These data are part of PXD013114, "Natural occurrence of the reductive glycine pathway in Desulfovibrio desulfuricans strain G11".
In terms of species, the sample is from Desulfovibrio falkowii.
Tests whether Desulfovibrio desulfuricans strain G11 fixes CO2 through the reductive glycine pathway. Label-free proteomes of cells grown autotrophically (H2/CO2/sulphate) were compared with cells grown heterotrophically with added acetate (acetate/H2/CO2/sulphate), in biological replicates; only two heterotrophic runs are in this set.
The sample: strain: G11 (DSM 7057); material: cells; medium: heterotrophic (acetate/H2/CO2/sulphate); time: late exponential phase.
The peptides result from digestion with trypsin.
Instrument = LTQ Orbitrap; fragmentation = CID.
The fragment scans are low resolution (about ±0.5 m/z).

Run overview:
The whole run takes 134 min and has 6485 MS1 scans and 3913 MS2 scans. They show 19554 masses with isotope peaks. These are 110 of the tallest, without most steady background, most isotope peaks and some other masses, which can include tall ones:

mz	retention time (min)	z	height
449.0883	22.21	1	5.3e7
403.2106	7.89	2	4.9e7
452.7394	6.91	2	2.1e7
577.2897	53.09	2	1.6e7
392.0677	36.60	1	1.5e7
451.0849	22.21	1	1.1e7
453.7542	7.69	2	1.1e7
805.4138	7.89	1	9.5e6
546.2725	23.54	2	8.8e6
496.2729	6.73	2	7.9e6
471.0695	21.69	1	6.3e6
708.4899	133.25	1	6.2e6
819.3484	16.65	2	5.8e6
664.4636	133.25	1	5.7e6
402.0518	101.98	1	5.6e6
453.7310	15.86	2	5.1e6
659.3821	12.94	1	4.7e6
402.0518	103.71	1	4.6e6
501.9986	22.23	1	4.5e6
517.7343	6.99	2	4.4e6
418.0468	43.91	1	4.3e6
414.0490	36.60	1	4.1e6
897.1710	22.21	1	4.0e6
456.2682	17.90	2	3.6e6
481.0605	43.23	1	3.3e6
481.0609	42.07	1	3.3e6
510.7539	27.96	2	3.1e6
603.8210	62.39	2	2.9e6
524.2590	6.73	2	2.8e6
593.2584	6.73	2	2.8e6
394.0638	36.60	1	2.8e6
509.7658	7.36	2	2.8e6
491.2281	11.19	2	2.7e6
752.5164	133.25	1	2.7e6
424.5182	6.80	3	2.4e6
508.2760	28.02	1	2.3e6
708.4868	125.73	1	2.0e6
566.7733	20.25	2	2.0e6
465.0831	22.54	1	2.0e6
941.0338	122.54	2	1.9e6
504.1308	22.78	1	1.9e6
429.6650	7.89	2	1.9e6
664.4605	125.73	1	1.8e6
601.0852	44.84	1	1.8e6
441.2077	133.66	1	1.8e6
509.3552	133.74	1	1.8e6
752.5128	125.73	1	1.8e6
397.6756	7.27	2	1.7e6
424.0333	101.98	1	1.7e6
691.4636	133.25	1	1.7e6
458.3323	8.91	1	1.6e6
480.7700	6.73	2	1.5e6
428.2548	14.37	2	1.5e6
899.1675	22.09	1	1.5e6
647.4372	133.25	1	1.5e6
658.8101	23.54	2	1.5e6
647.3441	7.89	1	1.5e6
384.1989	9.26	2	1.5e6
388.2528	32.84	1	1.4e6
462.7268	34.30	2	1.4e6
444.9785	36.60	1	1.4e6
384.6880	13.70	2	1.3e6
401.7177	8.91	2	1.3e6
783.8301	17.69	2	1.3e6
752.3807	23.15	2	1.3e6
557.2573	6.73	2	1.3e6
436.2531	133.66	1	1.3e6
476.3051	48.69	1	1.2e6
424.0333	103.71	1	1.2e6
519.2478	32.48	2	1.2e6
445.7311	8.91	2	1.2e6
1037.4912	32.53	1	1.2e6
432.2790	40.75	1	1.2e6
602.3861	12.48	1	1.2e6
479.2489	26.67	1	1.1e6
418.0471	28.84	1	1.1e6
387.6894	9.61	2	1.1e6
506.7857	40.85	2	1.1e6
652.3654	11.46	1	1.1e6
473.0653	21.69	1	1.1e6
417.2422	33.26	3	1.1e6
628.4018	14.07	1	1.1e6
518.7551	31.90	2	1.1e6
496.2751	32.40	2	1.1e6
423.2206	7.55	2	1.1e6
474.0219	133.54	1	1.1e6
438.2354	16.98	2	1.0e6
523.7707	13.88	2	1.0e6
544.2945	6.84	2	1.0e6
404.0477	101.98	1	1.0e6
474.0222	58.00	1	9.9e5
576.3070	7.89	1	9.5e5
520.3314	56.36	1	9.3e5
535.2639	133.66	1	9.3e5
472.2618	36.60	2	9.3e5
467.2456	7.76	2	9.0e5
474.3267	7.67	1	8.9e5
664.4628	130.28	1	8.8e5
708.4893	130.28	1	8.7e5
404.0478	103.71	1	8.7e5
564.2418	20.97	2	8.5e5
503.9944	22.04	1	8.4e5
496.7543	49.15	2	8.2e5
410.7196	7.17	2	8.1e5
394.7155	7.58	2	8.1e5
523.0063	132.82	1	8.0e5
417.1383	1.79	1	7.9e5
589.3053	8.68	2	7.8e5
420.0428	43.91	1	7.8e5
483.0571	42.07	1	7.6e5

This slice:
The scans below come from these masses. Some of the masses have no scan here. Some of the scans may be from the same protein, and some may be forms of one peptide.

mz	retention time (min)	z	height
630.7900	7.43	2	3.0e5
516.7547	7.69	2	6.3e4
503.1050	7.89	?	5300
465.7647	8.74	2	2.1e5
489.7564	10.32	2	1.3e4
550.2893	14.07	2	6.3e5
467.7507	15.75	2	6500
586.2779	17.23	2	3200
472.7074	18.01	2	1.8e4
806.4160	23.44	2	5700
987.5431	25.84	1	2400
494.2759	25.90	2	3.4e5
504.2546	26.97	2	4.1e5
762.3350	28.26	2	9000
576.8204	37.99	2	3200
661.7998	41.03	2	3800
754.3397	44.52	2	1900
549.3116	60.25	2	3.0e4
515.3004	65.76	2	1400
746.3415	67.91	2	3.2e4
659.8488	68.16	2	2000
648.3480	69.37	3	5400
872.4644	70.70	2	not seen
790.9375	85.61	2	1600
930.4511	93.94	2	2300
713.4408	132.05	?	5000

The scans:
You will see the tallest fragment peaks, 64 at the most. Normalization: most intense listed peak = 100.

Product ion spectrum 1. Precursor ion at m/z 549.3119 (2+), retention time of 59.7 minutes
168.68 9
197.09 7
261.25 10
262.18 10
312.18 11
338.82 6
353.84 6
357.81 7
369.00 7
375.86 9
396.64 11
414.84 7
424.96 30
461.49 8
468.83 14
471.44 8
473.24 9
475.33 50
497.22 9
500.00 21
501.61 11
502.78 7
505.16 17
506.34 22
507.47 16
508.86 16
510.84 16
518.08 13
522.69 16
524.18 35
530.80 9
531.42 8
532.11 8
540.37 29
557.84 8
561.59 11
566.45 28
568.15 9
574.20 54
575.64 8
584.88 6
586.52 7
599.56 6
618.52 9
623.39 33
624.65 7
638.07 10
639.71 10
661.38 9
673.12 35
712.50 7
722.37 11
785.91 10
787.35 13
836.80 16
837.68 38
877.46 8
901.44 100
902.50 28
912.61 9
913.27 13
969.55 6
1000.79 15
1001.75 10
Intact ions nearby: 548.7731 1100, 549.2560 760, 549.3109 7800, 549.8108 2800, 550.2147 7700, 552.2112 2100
Candidate: PVDLVVVDNK
ID confidence: 99%
Protein: ABC transporter substrate-binding protein (Defa_13500, A0ABQ0E841)
Labelled peaks:
ion	m/z
b2+	197.09
y2+	261.25
b3+	312.18
b4+	424.96
y4+	475.33
b5-H2O+	506.34
b5+	524.18
prec-H2O++	540.37
y5+	574.20
b6+	623.39
y6+	673.12
b7+	722.37
b8+	837.68
y8+	901.44
y8+ iso1	902.50
y9+	1000.79
y9+ iso1	1001.75

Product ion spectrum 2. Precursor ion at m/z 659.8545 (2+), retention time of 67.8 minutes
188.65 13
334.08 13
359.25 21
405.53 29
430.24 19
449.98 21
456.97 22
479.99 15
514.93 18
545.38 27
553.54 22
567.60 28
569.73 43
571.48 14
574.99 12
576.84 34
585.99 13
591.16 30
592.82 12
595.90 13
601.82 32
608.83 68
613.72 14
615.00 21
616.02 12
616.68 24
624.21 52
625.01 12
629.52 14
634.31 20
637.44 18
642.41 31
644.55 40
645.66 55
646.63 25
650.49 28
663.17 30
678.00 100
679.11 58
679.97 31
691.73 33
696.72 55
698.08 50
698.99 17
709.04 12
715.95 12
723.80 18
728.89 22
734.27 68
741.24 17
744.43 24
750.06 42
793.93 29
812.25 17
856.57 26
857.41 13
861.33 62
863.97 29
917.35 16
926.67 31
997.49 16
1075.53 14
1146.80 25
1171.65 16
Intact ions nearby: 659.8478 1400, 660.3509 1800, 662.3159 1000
Candidate: TADAVYLGAVGGPK
ID confidence: 90%
Protein: 3-isopropylmalate dehydrogenase (leuB, A0ABQ0EA55)
Labelled peaks:
ion	m/z
b4+	359.25
a5+	430.24
y5+	456.97
y8+	698.08
y8+ iso1	698.99
b7+	734.27
y9+	861.33
b12+	1075.53

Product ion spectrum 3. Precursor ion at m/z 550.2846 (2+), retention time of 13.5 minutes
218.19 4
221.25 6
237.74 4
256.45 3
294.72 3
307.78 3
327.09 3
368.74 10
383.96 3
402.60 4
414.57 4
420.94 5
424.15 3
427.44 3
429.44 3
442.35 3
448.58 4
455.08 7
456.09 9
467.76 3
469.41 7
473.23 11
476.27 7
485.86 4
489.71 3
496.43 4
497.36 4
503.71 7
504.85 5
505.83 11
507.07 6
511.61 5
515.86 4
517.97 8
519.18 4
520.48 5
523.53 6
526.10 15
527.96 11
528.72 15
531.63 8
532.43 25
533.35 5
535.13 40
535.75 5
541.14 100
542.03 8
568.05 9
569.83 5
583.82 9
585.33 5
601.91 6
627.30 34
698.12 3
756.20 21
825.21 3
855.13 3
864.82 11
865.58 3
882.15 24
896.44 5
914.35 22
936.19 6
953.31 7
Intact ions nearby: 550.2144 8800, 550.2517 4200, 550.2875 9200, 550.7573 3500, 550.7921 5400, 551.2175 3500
Candidate: ANSAEPQAIAK
ID confidence: 90%
Protein: ABC transporter substrate-binding protein (Defa_13500, A0ABQ0E841)
Labelled peaks:
ion	m/z
y2+	218.19
b4-NH3+	327.09
b5-H2O+	455.08
b5-NH3+	456.09
b5+	473.23
y10-H2O++	505.83
prec-H2O++	541.14
y6+	627.30
b7+	698.12
y7+	756.20
b9+	882.15
y9-H2O+	896.44
y9+	914.35
b10+	953.31

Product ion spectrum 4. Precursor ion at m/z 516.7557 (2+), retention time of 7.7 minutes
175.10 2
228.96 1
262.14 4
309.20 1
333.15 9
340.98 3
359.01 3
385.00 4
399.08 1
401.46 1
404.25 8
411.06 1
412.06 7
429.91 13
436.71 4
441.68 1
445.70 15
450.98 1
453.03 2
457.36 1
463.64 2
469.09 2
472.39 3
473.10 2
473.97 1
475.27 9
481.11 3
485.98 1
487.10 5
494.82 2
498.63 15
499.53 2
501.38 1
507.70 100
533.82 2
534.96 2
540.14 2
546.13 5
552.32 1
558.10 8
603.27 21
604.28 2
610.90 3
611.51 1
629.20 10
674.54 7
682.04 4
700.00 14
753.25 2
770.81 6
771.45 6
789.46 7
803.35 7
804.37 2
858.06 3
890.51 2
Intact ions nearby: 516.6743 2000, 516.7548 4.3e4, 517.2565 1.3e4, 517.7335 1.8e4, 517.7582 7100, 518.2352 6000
Candidate: AATDAGAAAASR
ID confidence: 99%
Protein: BMC domain-containing protein (Defa_09690, A0ABQ0E715)
Labelled peaks:
ion	m/z
y2+	262.14
y3+	333.15
b4-H2O+	340.98
b4+	359.01
y4+	404.25
b5-H2O+	412.06
b5+	429.91
y10++	445.70
b6-H2O+	469.09
y5+	475.27
b6+	487.10
prec-H2O++	507.70
b7-H2O+	540.14
y6+	546.13
b7+	558.10
y7+	603.27
y7+ iso1	604.28
b8+	629.20
b9+	700.00
y9+	789.46

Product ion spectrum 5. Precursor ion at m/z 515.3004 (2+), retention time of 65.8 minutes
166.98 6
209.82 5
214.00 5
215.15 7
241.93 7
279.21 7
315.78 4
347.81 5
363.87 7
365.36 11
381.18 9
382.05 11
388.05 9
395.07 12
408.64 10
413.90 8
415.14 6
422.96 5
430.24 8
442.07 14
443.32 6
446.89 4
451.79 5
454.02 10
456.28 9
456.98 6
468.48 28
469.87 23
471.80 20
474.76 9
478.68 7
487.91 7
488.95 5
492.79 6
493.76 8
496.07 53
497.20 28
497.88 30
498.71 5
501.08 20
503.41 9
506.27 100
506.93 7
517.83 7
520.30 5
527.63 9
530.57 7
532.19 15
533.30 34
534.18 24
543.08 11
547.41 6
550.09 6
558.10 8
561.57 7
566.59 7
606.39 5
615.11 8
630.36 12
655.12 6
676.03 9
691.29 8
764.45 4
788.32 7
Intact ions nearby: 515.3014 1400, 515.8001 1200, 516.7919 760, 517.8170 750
Candidate: unassigned

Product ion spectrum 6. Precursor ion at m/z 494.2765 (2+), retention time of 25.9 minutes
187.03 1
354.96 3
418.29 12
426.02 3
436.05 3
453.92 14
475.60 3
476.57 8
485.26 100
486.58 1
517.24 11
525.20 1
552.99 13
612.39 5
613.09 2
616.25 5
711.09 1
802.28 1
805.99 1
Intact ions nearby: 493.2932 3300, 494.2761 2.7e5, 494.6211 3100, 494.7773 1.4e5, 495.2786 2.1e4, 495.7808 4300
Candidate: QGGEVVGTLK
ID confidence: 90%
Protein: ABC transporter substrate-binding protein (Defa_13500, A0ABQ0E841)
Labelled peaks:
ion	m/z
b4-NH3+	354.96
y4+	418.29
b5-NH3+	453.92
prec-H2O++	485.26
y5+	517.24
b6-NH3+	552.99
y6+	616.25

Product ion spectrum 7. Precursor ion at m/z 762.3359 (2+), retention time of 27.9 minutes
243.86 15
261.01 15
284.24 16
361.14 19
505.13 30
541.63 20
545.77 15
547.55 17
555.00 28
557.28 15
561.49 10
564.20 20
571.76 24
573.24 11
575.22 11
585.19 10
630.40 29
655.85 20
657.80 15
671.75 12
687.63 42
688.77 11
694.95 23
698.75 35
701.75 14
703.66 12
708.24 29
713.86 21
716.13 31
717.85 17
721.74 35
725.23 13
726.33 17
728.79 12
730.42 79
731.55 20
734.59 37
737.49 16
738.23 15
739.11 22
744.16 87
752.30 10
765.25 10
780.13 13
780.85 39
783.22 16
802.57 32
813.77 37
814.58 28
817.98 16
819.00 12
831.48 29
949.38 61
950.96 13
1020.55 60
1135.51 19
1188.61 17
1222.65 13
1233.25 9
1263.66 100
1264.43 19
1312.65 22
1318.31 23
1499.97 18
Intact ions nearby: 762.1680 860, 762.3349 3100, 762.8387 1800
Candidate: LM[Oxidation]GADAM[Oxidation]DNPDTLK
ID confidence: 99%
Protein: ABC transporter substrate-binding protein (Defa_13500, A0ABQ0E841)
Labelled peaks:
ion	m/z
b2+	261.01
y3+ or a4+	361.14
b6-H2O+	557.28
y5+	573.24
b6+	575.22
y6+	687.63
y6+ iso1	688.77
y7+	802.57
y8+	949.38
y9+	1020.55
y10+	1135.51
y11-H2O+	1188.61
y12+	1263.66

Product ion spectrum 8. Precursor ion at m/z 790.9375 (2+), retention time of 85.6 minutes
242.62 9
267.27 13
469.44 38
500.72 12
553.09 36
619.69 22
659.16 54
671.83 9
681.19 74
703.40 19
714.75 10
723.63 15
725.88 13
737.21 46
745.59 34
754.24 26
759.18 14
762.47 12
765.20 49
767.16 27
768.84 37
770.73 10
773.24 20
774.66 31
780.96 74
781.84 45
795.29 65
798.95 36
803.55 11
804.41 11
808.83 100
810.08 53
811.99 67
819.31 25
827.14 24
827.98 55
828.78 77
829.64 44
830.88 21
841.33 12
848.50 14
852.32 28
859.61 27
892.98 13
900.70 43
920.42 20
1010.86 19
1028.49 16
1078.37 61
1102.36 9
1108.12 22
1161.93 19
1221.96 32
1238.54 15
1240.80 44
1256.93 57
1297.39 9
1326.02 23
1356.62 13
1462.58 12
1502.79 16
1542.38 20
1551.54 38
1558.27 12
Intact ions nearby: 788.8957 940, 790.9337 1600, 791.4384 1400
Candidate: VLQLVQPLASDGNAR
ID confidence: 90%
Protein: Tetratricopeptide repeat protein (Defa_07110, A0ABQ0E660)
Labelled peaks:
ion	m/z
y8+	803.55
y9+	900.70
y10+	1028.49
b12+	1221.96
y12+	1240.80

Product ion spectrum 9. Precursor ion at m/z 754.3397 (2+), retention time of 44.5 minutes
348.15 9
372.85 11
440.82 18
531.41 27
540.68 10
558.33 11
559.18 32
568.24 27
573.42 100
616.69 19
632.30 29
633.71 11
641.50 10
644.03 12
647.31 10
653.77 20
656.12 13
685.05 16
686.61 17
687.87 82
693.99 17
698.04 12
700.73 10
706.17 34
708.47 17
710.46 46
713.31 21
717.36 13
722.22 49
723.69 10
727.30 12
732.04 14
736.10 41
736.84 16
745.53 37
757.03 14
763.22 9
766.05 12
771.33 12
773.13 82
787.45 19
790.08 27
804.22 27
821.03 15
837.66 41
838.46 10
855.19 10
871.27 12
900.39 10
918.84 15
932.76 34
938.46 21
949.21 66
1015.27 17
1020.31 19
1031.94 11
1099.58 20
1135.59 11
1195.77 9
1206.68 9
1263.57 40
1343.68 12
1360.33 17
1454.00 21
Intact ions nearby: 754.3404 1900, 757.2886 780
Compared with scan 7, this peptide measures about 15.99 Da lighter. The peaks in common include that scan's y5+, y8+, y9+, y10+ and y12+. Moved by the same mass: that scan's b6+ to 559.18.
Candidate: LMGADAM[Oxidation]DNPDTLK
ID confidence: 99%
Protein: ABC transporter substrate-binding protein (Defa_13500, A0ABQ0E841)
Labelled peaks:
ion	m/z
b6+	559.18
y10++	568.24
y5+	573.42
y12++	632.30
y13++	698.04
b7+	706.17
prec-H2O++	745.53
y8+	949.21
b10-NH3+	1015.27
y9+	1020.31
y10+	1135.59
y11+	1206.68
y12+	1263.57

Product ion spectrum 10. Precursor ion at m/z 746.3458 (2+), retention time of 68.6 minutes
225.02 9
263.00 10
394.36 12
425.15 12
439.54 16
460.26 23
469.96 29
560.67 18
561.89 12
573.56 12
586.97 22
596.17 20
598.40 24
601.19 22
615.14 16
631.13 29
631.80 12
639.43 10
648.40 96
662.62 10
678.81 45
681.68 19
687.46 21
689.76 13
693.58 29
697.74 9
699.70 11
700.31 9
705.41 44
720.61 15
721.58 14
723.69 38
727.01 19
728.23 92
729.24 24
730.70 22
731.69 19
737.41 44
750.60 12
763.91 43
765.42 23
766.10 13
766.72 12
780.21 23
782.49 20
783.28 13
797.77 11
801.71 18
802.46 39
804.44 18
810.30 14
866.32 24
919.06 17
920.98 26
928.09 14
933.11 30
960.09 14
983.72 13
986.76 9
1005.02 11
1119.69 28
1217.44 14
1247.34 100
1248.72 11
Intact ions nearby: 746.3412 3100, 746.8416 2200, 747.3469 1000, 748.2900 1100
Relative to scan 9, the neutral mass is about 15.99 Da lighter. The peaks in common include scan 9's y5+. Moved by the same mass: scan 9's y10+ to 1119.69, y12+ to 1247.34.
Candidate: LMGADAMDNPDTLK
ID confidence: 98%
Protein: ABC transporter substrate-binding protein (Defa_13500, A0ABQ0E841)
Labelled peaks:
ion	m/z
a5+	460.26
y5+	573.56
y6+	687.46
prec-H2O++	737.41
y7+	802.46
y10+	1119.69
y12+	1247.34

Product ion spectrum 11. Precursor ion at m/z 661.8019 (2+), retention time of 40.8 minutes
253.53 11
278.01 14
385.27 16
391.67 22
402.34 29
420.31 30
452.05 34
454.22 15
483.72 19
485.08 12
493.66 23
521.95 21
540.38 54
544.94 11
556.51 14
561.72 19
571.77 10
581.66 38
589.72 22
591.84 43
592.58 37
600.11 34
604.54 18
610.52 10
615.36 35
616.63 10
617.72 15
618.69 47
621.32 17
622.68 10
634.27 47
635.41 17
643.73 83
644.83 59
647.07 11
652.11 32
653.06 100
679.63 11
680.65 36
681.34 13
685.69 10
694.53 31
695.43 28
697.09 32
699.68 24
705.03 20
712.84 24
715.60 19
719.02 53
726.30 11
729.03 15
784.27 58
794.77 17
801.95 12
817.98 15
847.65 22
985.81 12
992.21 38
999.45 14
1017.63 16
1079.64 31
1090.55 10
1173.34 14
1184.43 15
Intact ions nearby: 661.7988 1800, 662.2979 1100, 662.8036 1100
Candidate: ENSATDLATNMR
ID confidence: 85%
Protein: Lipoprotein (Defa_27980, A0ABQ0ECJ4)
Labelled peaks:
ion	m/z
b4-NH3+	385.27
b4+ or y3-H2O+	402.34
y3+	420.31
y10++	540.38
y5+	592.58
prec-H2O++	653.06
b10-H2O+	999.45
b10+	1017.63
y10+	1079.64

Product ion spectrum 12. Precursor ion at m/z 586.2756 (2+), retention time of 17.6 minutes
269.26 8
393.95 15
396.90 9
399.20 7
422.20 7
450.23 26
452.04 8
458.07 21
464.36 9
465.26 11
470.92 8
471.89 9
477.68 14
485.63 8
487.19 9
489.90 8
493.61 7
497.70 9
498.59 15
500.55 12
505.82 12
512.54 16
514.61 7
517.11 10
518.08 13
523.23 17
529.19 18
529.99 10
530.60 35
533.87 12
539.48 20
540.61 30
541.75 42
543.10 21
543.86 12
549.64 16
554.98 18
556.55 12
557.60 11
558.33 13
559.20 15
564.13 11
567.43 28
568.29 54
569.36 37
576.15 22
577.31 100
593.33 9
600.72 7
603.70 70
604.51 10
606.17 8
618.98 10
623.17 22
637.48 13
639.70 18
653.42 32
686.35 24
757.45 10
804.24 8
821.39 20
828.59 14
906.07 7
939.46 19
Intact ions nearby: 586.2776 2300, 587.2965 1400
Candidate: EDVAAHVC[Propionamide]TR
ID confidence: 99%
Protein: Aspartyl/glutamyl-tRNA(Asn/Gln) amidotransferase subunit C (gatC, A0ABQ0E4C4)
Labelled peaks:
ion	m/z
y3+	450.23
y8++	464.36
prec-H2O++	577.31
b6+	623.17
y5+	686.35
y6+	757.45
y7+	828.59

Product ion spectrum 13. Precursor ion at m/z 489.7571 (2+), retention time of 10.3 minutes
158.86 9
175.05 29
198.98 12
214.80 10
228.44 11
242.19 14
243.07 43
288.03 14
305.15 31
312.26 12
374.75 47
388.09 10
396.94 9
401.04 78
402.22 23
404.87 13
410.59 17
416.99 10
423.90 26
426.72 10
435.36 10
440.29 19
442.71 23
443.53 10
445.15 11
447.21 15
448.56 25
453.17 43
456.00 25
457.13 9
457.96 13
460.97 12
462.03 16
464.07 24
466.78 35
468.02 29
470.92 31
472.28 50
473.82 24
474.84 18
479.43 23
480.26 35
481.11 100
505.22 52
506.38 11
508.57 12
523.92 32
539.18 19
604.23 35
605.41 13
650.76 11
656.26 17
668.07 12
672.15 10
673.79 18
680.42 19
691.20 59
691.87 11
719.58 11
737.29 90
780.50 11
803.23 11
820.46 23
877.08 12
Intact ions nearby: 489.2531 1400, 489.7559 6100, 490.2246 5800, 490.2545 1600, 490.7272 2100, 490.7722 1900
Candidate: TGESVTVASK
ID confidence: 99%
Protein: HU family DNA-binding protein (Defa_02500, A0ABQ0E542)
Labelled peaks:
ion	m/z
b2+	158.86
b3+	288.03
y3+	305.15
y8++	410.59
b5-H2O+	456.00
b5-H2O+ iso1	457.13
prec-H2O++	480.26
y5+	505.22
y5+ iso1	506.38
y6+	604.23
y6+ iso1	605.41
b7-H2O+	656.26
y7+	691.20
y8+	820.46

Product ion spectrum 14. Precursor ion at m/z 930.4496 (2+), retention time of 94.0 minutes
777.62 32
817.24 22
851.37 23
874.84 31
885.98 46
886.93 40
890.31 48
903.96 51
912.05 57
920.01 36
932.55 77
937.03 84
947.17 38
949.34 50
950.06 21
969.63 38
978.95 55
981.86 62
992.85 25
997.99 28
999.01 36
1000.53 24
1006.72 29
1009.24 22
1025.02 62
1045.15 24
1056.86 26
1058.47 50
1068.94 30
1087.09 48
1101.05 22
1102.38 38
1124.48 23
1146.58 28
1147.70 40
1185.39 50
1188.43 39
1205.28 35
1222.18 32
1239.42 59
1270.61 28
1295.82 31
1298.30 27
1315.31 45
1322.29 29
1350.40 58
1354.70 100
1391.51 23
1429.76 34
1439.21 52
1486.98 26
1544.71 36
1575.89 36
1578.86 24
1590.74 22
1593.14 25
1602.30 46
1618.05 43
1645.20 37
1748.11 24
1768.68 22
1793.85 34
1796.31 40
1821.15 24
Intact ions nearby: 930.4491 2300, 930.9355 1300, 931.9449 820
Candidate: AC[Propionamide]FIDPYQGAAAATYAR
ID confidence: 50%
Protein: ABC transporter substrate-binding protein (Defa_13500, A0ABQ0E841), if the peptide is right
Labelled peaks:
ion	m/z
y9+	851.37
b8+	1009.24
y11-H2O+	1124.48
y12+	1239.42
b13+	1350.40
y13+	1354.70

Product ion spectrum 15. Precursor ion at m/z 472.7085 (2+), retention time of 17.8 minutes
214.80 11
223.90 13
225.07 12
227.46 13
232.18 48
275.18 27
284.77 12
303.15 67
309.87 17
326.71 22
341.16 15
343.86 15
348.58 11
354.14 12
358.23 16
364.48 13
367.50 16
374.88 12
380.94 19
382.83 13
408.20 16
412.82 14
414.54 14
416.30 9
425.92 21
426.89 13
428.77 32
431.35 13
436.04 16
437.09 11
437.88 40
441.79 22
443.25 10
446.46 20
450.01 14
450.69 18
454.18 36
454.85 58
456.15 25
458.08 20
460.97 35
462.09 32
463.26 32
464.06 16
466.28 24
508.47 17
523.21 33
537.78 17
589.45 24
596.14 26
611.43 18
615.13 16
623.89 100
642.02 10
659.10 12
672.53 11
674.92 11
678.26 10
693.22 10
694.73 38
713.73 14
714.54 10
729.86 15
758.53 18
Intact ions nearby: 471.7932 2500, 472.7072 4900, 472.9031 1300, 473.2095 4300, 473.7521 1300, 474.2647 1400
Candidate: EYEGYAGR
ID confidence: 99%
Protein: HU family DNA-binding protein (Defa_02500, A0ABQ0E542)
Labelled peaks:
ion	m/z
y2+	232.18
b2-H2O+	275.18
y3+	303.15
prec-H2O++	463.26
y4+	466.28
y5+	523.21

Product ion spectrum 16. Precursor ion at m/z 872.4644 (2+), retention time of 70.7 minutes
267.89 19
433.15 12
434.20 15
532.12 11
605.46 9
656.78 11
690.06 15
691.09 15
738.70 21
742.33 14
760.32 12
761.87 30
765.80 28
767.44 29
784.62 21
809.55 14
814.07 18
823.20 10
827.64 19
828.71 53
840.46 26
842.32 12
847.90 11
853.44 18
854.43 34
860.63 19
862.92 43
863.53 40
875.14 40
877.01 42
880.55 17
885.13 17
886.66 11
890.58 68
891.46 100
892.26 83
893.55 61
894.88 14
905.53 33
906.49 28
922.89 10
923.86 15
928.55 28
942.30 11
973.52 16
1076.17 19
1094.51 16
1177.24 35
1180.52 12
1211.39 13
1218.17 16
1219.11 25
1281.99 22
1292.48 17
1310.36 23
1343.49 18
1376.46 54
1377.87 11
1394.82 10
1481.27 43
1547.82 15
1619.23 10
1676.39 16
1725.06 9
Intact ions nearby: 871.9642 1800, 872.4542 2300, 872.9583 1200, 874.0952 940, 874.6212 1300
Candidate: VPGIGTSC[Propionamide]TNPLVTQGK with an M+1 precursor
ID confidence: 25%
Protein: ABC transporter substrate-binding protein (Defa_13500, A0ABQ0E841), if the peptide is right
Labelled peaks:
ion	m/z
y4+	433.15
y5+	532.12
y7+	742.33
prec-H2O++	862.92
b12+	1211.39
b13-H2O+	1292.48
b13+	1310.36
y13+	1376.46

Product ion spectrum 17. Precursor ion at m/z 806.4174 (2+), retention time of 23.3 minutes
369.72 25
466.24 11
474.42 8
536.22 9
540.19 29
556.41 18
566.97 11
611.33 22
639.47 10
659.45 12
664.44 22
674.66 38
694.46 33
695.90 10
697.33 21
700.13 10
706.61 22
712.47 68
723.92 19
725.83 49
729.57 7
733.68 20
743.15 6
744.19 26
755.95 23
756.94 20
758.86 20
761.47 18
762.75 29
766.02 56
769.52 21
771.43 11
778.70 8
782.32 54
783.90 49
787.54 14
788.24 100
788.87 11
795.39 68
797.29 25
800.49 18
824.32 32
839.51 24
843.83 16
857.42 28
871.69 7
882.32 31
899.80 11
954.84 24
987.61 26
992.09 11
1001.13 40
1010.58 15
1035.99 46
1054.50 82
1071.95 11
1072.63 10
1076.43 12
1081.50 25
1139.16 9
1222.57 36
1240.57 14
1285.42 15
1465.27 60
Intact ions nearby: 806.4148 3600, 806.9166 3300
Candidate: TVSGEGAQAVTAPAPQK
ID confidence: 99%
Protein: Bacterial OB-fold domain-containing protein (Defa_18070, A0ABQ0E936)
Labelled peaks:
ion	m/z
y5+	540.19
y6+	611.33
y7+	712.47
y16++	755.95
prec-H2O++	797.29
y9+	882.32
b11+	1001.13
y10+	1010.58
y11+	1081.50
b14-H2O+	1222.57
b14+	1240.57

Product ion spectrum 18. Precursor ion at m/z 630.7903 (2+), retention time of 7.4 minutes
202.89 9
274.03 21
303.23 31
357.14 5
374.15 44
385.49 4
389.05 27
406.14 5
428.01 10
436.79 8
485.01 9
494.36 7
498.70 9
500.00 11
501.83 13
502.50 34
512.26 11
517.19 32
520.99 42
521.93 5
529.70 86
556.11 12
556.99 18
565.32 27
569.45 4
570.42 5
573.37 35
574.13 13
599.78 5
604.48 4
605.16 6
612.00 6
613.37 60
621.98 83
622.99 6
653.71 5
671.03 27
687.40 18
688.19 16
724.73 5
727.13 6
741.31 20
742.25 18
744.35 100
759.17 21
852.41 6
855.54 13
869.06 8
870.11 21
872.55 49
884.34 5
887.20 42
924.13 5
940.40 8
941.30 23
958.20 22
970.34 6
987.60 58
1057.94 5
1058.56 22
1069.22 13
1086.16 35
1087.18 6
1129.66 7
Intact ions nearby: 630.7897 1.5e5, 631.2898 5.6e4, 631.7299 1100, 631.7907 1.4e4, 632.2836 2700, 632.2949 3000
Candidate: MAADQGNAQAQR
ID confidence: 99%
Protein: Tetratricopeptide repeat protein (Defa_07110, A0ABQ0E660)
Labelled peaks:
ion	m/z
b2+	202.89
b3+	274.03
y2+	303.23
y3-NH3+	357.14
y3+	374.15
b4+	389.05
y8++	436.79
y9++	494.36
b5-NH3+	500.00
y4+	502.50
b5+	517.19
y10++	529.70
y11++	565.32
y5+	573.37
prec-H2O++	621.98
y6+	687.40
b8-H2O+	741.31
y7+	744.35
b8+	759.17
y8+	872.55
b9+	887.20
b10-H2O+	940.40
b10-NH3+	941.30
b10+	958.20
y9-NH3+	970.34
y9+	987.60
y10+	1058.56
y11+	1129.66

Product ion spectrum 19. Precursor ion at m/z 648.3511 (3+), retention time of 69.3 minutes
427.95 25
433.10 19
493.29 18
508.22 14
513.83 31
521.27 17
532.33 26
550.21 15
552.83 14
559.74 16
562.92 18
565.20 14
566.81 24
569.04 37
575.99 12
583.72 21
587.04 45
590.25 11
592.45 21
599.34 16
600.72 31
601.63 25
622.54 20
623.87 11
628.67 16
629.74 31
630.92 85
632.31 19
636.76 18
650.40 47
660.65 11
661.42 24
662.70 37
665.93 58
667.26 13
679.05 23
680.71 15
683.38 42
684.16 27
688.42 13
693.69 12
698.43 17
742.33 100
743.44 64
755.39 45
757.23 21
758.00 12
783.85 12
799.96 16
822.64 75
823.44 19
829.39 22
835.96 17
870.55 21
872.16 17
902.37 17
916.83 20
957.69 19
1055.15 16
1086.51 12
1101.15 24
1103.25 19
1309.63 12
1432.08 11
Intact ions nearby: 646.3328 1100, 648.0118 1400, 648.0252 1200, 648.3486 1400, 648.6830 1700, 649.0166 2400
Candidate: AKVPGIGTSC[Propionamide]TNPLVTQGK with an M+1 precursor
ID confidence: 99%
Protein: ABC transporter substrate-binding protein (Defa_13500, A0ABQ0E841)
Labelled peaks:
ion	m/z
y4+	433.10
b10++	493.29
y5+	532.33
b12++	600.72
y12++	660.65
y7+	742.33
b15++	755.39
y16++	822.64
y17++	872.16
y9+	957.69
b11+	1086.51

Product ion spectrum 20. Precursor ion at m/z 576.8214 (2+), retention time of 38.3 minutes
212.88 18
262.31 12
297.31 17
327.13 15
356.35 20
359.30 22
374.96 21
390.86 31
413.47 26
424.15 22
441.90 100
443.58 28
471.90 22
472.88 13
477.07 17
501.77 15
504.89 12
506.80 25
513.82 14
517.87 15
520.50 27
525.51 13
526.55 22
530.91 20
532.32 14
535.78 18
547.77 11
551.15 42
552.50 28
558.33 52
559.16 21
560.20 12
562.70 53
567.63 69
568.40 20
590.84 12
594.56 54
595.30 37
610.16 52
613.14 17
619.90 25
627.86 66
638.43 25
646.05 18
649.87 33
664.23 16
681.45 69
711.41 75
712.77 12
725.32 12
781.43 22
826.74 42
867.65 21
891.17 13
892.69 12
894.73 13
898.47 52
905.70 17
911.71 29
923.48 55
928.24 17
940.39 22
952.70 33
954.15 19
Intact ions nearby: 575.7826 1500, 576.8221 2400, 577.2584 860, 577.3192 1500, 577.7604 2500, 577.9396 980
Candidate: IVNDPAAPLSR
ID confidence: 95%
Protein: Phosphoribosylformylglycinamidine synthase subunit PurL (purL, A0ABQ0E536)
Labelled peaks:
ion	m/z
y2+	262.31
b3+	327.13
y7++	356.35
b4-H2O+	424.15
y10++	520.50
prec-H2O++	567.63
b6+	610.16
b7+	681.45
y7+	711.41
y9+	940.39

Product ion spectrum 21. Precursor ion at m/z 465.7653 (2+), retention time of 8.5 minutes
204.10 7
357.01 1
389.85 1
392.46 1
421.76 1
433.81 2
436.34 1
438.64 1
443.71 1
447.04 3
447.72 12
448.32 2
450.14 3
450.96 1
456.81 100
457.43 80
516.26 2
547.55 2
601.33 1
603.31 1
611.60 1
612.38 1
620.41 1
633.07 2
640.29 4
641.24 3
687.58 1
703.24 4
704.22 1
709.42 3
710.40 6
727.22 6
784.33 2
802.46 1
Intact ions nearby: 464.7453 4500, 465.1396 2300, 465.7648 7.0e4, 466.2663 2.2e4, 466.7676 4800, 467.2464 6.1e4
Candidate: QVEKLEGK
ID confidence: 95%
Protein: DUF465 domain-containing protein (Defa_02930, A0ABQ0E5B4)
Labelled peaks:
ion	m/z
y2+	204.10
prec-H2O++	456.81
prec-NH3++	457.43
y6+	703.24
y6+ iso1	704.22
b6+	727.22

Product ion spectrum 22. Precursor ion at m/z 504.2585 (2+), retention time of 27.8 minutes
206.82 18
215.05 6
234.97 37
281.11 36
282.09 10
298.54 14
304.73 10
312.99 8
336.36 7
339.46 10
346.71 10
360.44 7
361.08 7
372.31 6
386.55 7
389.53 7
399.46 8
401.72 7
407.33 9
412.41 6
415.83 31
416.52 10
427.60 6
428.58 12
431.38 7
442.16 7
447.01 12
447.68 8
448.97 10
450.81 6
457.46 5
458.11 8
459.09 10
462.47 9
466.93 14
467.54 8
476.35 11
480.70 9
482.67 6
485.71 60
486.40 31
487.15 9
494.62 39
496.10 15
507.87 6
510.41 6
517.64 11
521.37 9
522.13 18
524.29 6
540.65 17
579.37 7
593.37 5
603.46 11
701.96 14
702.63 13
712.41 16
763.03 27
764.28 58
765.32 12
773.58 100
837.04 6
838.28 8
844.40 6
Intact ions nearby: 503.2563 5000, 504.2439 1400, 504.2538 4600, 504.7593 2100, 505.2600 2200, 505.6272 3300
Candidate: YAATDPELK
ID confidence: 90%
Protein: DUF465 domain-containing protein (Defa_02930, A0ABQ0E5B4)
Labelled peaks:
ion	m/z
b2+	234.97
y3-NH3+	372.31
b4+	407.33
y4+	486.40
b5+	522.13
y7+	773.58
y8+	844.40

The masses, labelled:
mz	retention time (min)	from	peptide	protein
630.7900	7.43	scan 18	MAADQGNAQAQR	Tetratricopeptide repeat protein (A0ABQ0E660)
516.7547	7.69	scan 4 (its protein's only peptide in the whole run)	AATDAGAAAASR	BMC domain-containing protein (A0ABQ0E715) (rests on one peptide)
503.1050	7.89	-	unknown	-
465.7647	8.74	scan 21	QVEKLEGK	DUF465 domain-containing protein (A0ABQ0E5B4)
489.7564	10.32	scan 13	TGESVTVASK	HU family DNA-binding protein (A0ABQ0E542)
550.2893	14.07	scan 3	ANSAEPQAIAK	ABC transporter substrate-binding protein (A0ABQ0E841)
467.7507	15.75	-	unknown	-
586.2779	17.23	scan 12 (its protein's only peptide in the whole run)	EDVAAHVC[Propionamide]TR	gatC (rests on one peptide)
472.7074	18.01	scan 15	EYEGYAGR	HU family DNA-binding protein (A0ABQ0E542)
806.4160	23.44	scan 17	TVSGEGAQAVTAPAPQK	Bacterial OB-fold domain-containing protein (A0ABQ0E936)
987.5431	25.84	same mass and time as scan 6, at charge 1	QGGEVVGTLK	ABC transporter substrate-binding protein (A0ABQ0E841)
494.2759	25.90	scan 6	QGGEVVGTLK	ABC transporter substrate-binding protein (A0ABQ0E841)
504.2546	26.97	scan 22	YAATDPELK	DUF465 domain-containing protein (A0ABQ0E5B4)
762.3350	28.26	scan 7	LM[Oxidation]GADAM[Oxidation]DNPDTLK	ABC transporter substrate-binding protein (A0ABQ0E841)
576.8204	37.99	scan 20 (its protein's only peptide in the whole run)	IVNDPAAPLSR	purL (rests on one peptide)
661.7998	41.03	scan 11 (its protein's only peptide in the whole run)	ENSATDLATNMR	Lipoprotein (A0ABQ0ECJ4) (rests on one peptide)
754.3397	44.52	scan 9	LMGADAM[Oxidation]DNPDTLK	ABC transporter substrate-binding protein (A0ABQ0E841)
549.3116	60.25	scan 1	PVDLVVVDNK	ABC transporter substrate-binding protein (A0ABQ0E841)
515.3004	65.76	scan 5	unknown	-
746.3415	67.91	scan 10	LMGADAMDNPDTLK	ABC transporter substrate-binding protein (A0ABQ0E841)
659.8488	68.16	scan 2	TADAVYLGAVGGPK	leuB
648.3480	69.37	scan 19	AKVPGIGTSC[Propionamide]TNPLVTQGK with an M+1 precursor	ABC transporter substrate-binding protein (A0ABQ0E841)
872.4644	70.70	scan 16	VPGIGTSC[Propionamide]TNPLVTQGK with an M+1 precursor (only a guess)	ABC transporter substrate-binding protein (A0ABQ0E841), if the peptide is right
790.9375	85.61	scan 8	VLQLVQPLASDGNAR	Tetratricopeptide repeat protein (A0ABQ0E660)
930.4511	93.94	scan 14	AC[Propionamide]FIDPYQGAAAATYAR (uncertain)	ABC transporter substrate-binding protein (A0ABQ0E841), if the peptide is right
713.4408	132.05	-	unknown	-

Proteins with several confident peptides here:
- Scans 1, 3, 6, 7, 9, 10 and 19: 5 peptides of ABC transporter substrate-binding protein (Defa_13500, A0ABQ0E841). These scans cover residues 68-77, 118-136, 191-200, 248-261 and 325-335 of its 381 residues. Scans 14 and 16 may belong here too.
- Scans 8 and 18: 2 peptides of Tetratricopeptide repeat protein (Defa_07110, A0ABQ0E660). These scans cover residues 49-63 and 164-175 of its 222 residues.
- Scans 13 and 15: 2 peptides of HU family DNA-binding protein (Defa_02500, A0ABQ0E542). These scans cover residues 54-61 and 65-74 of its 91 residues.
- Scans 21 and 22: 2 peptides of DUF465 domain-containing protein (Defa_02930, A0ABQ0E5B4). These scans cover residues 12-20 and 32-39 of its 76 residues.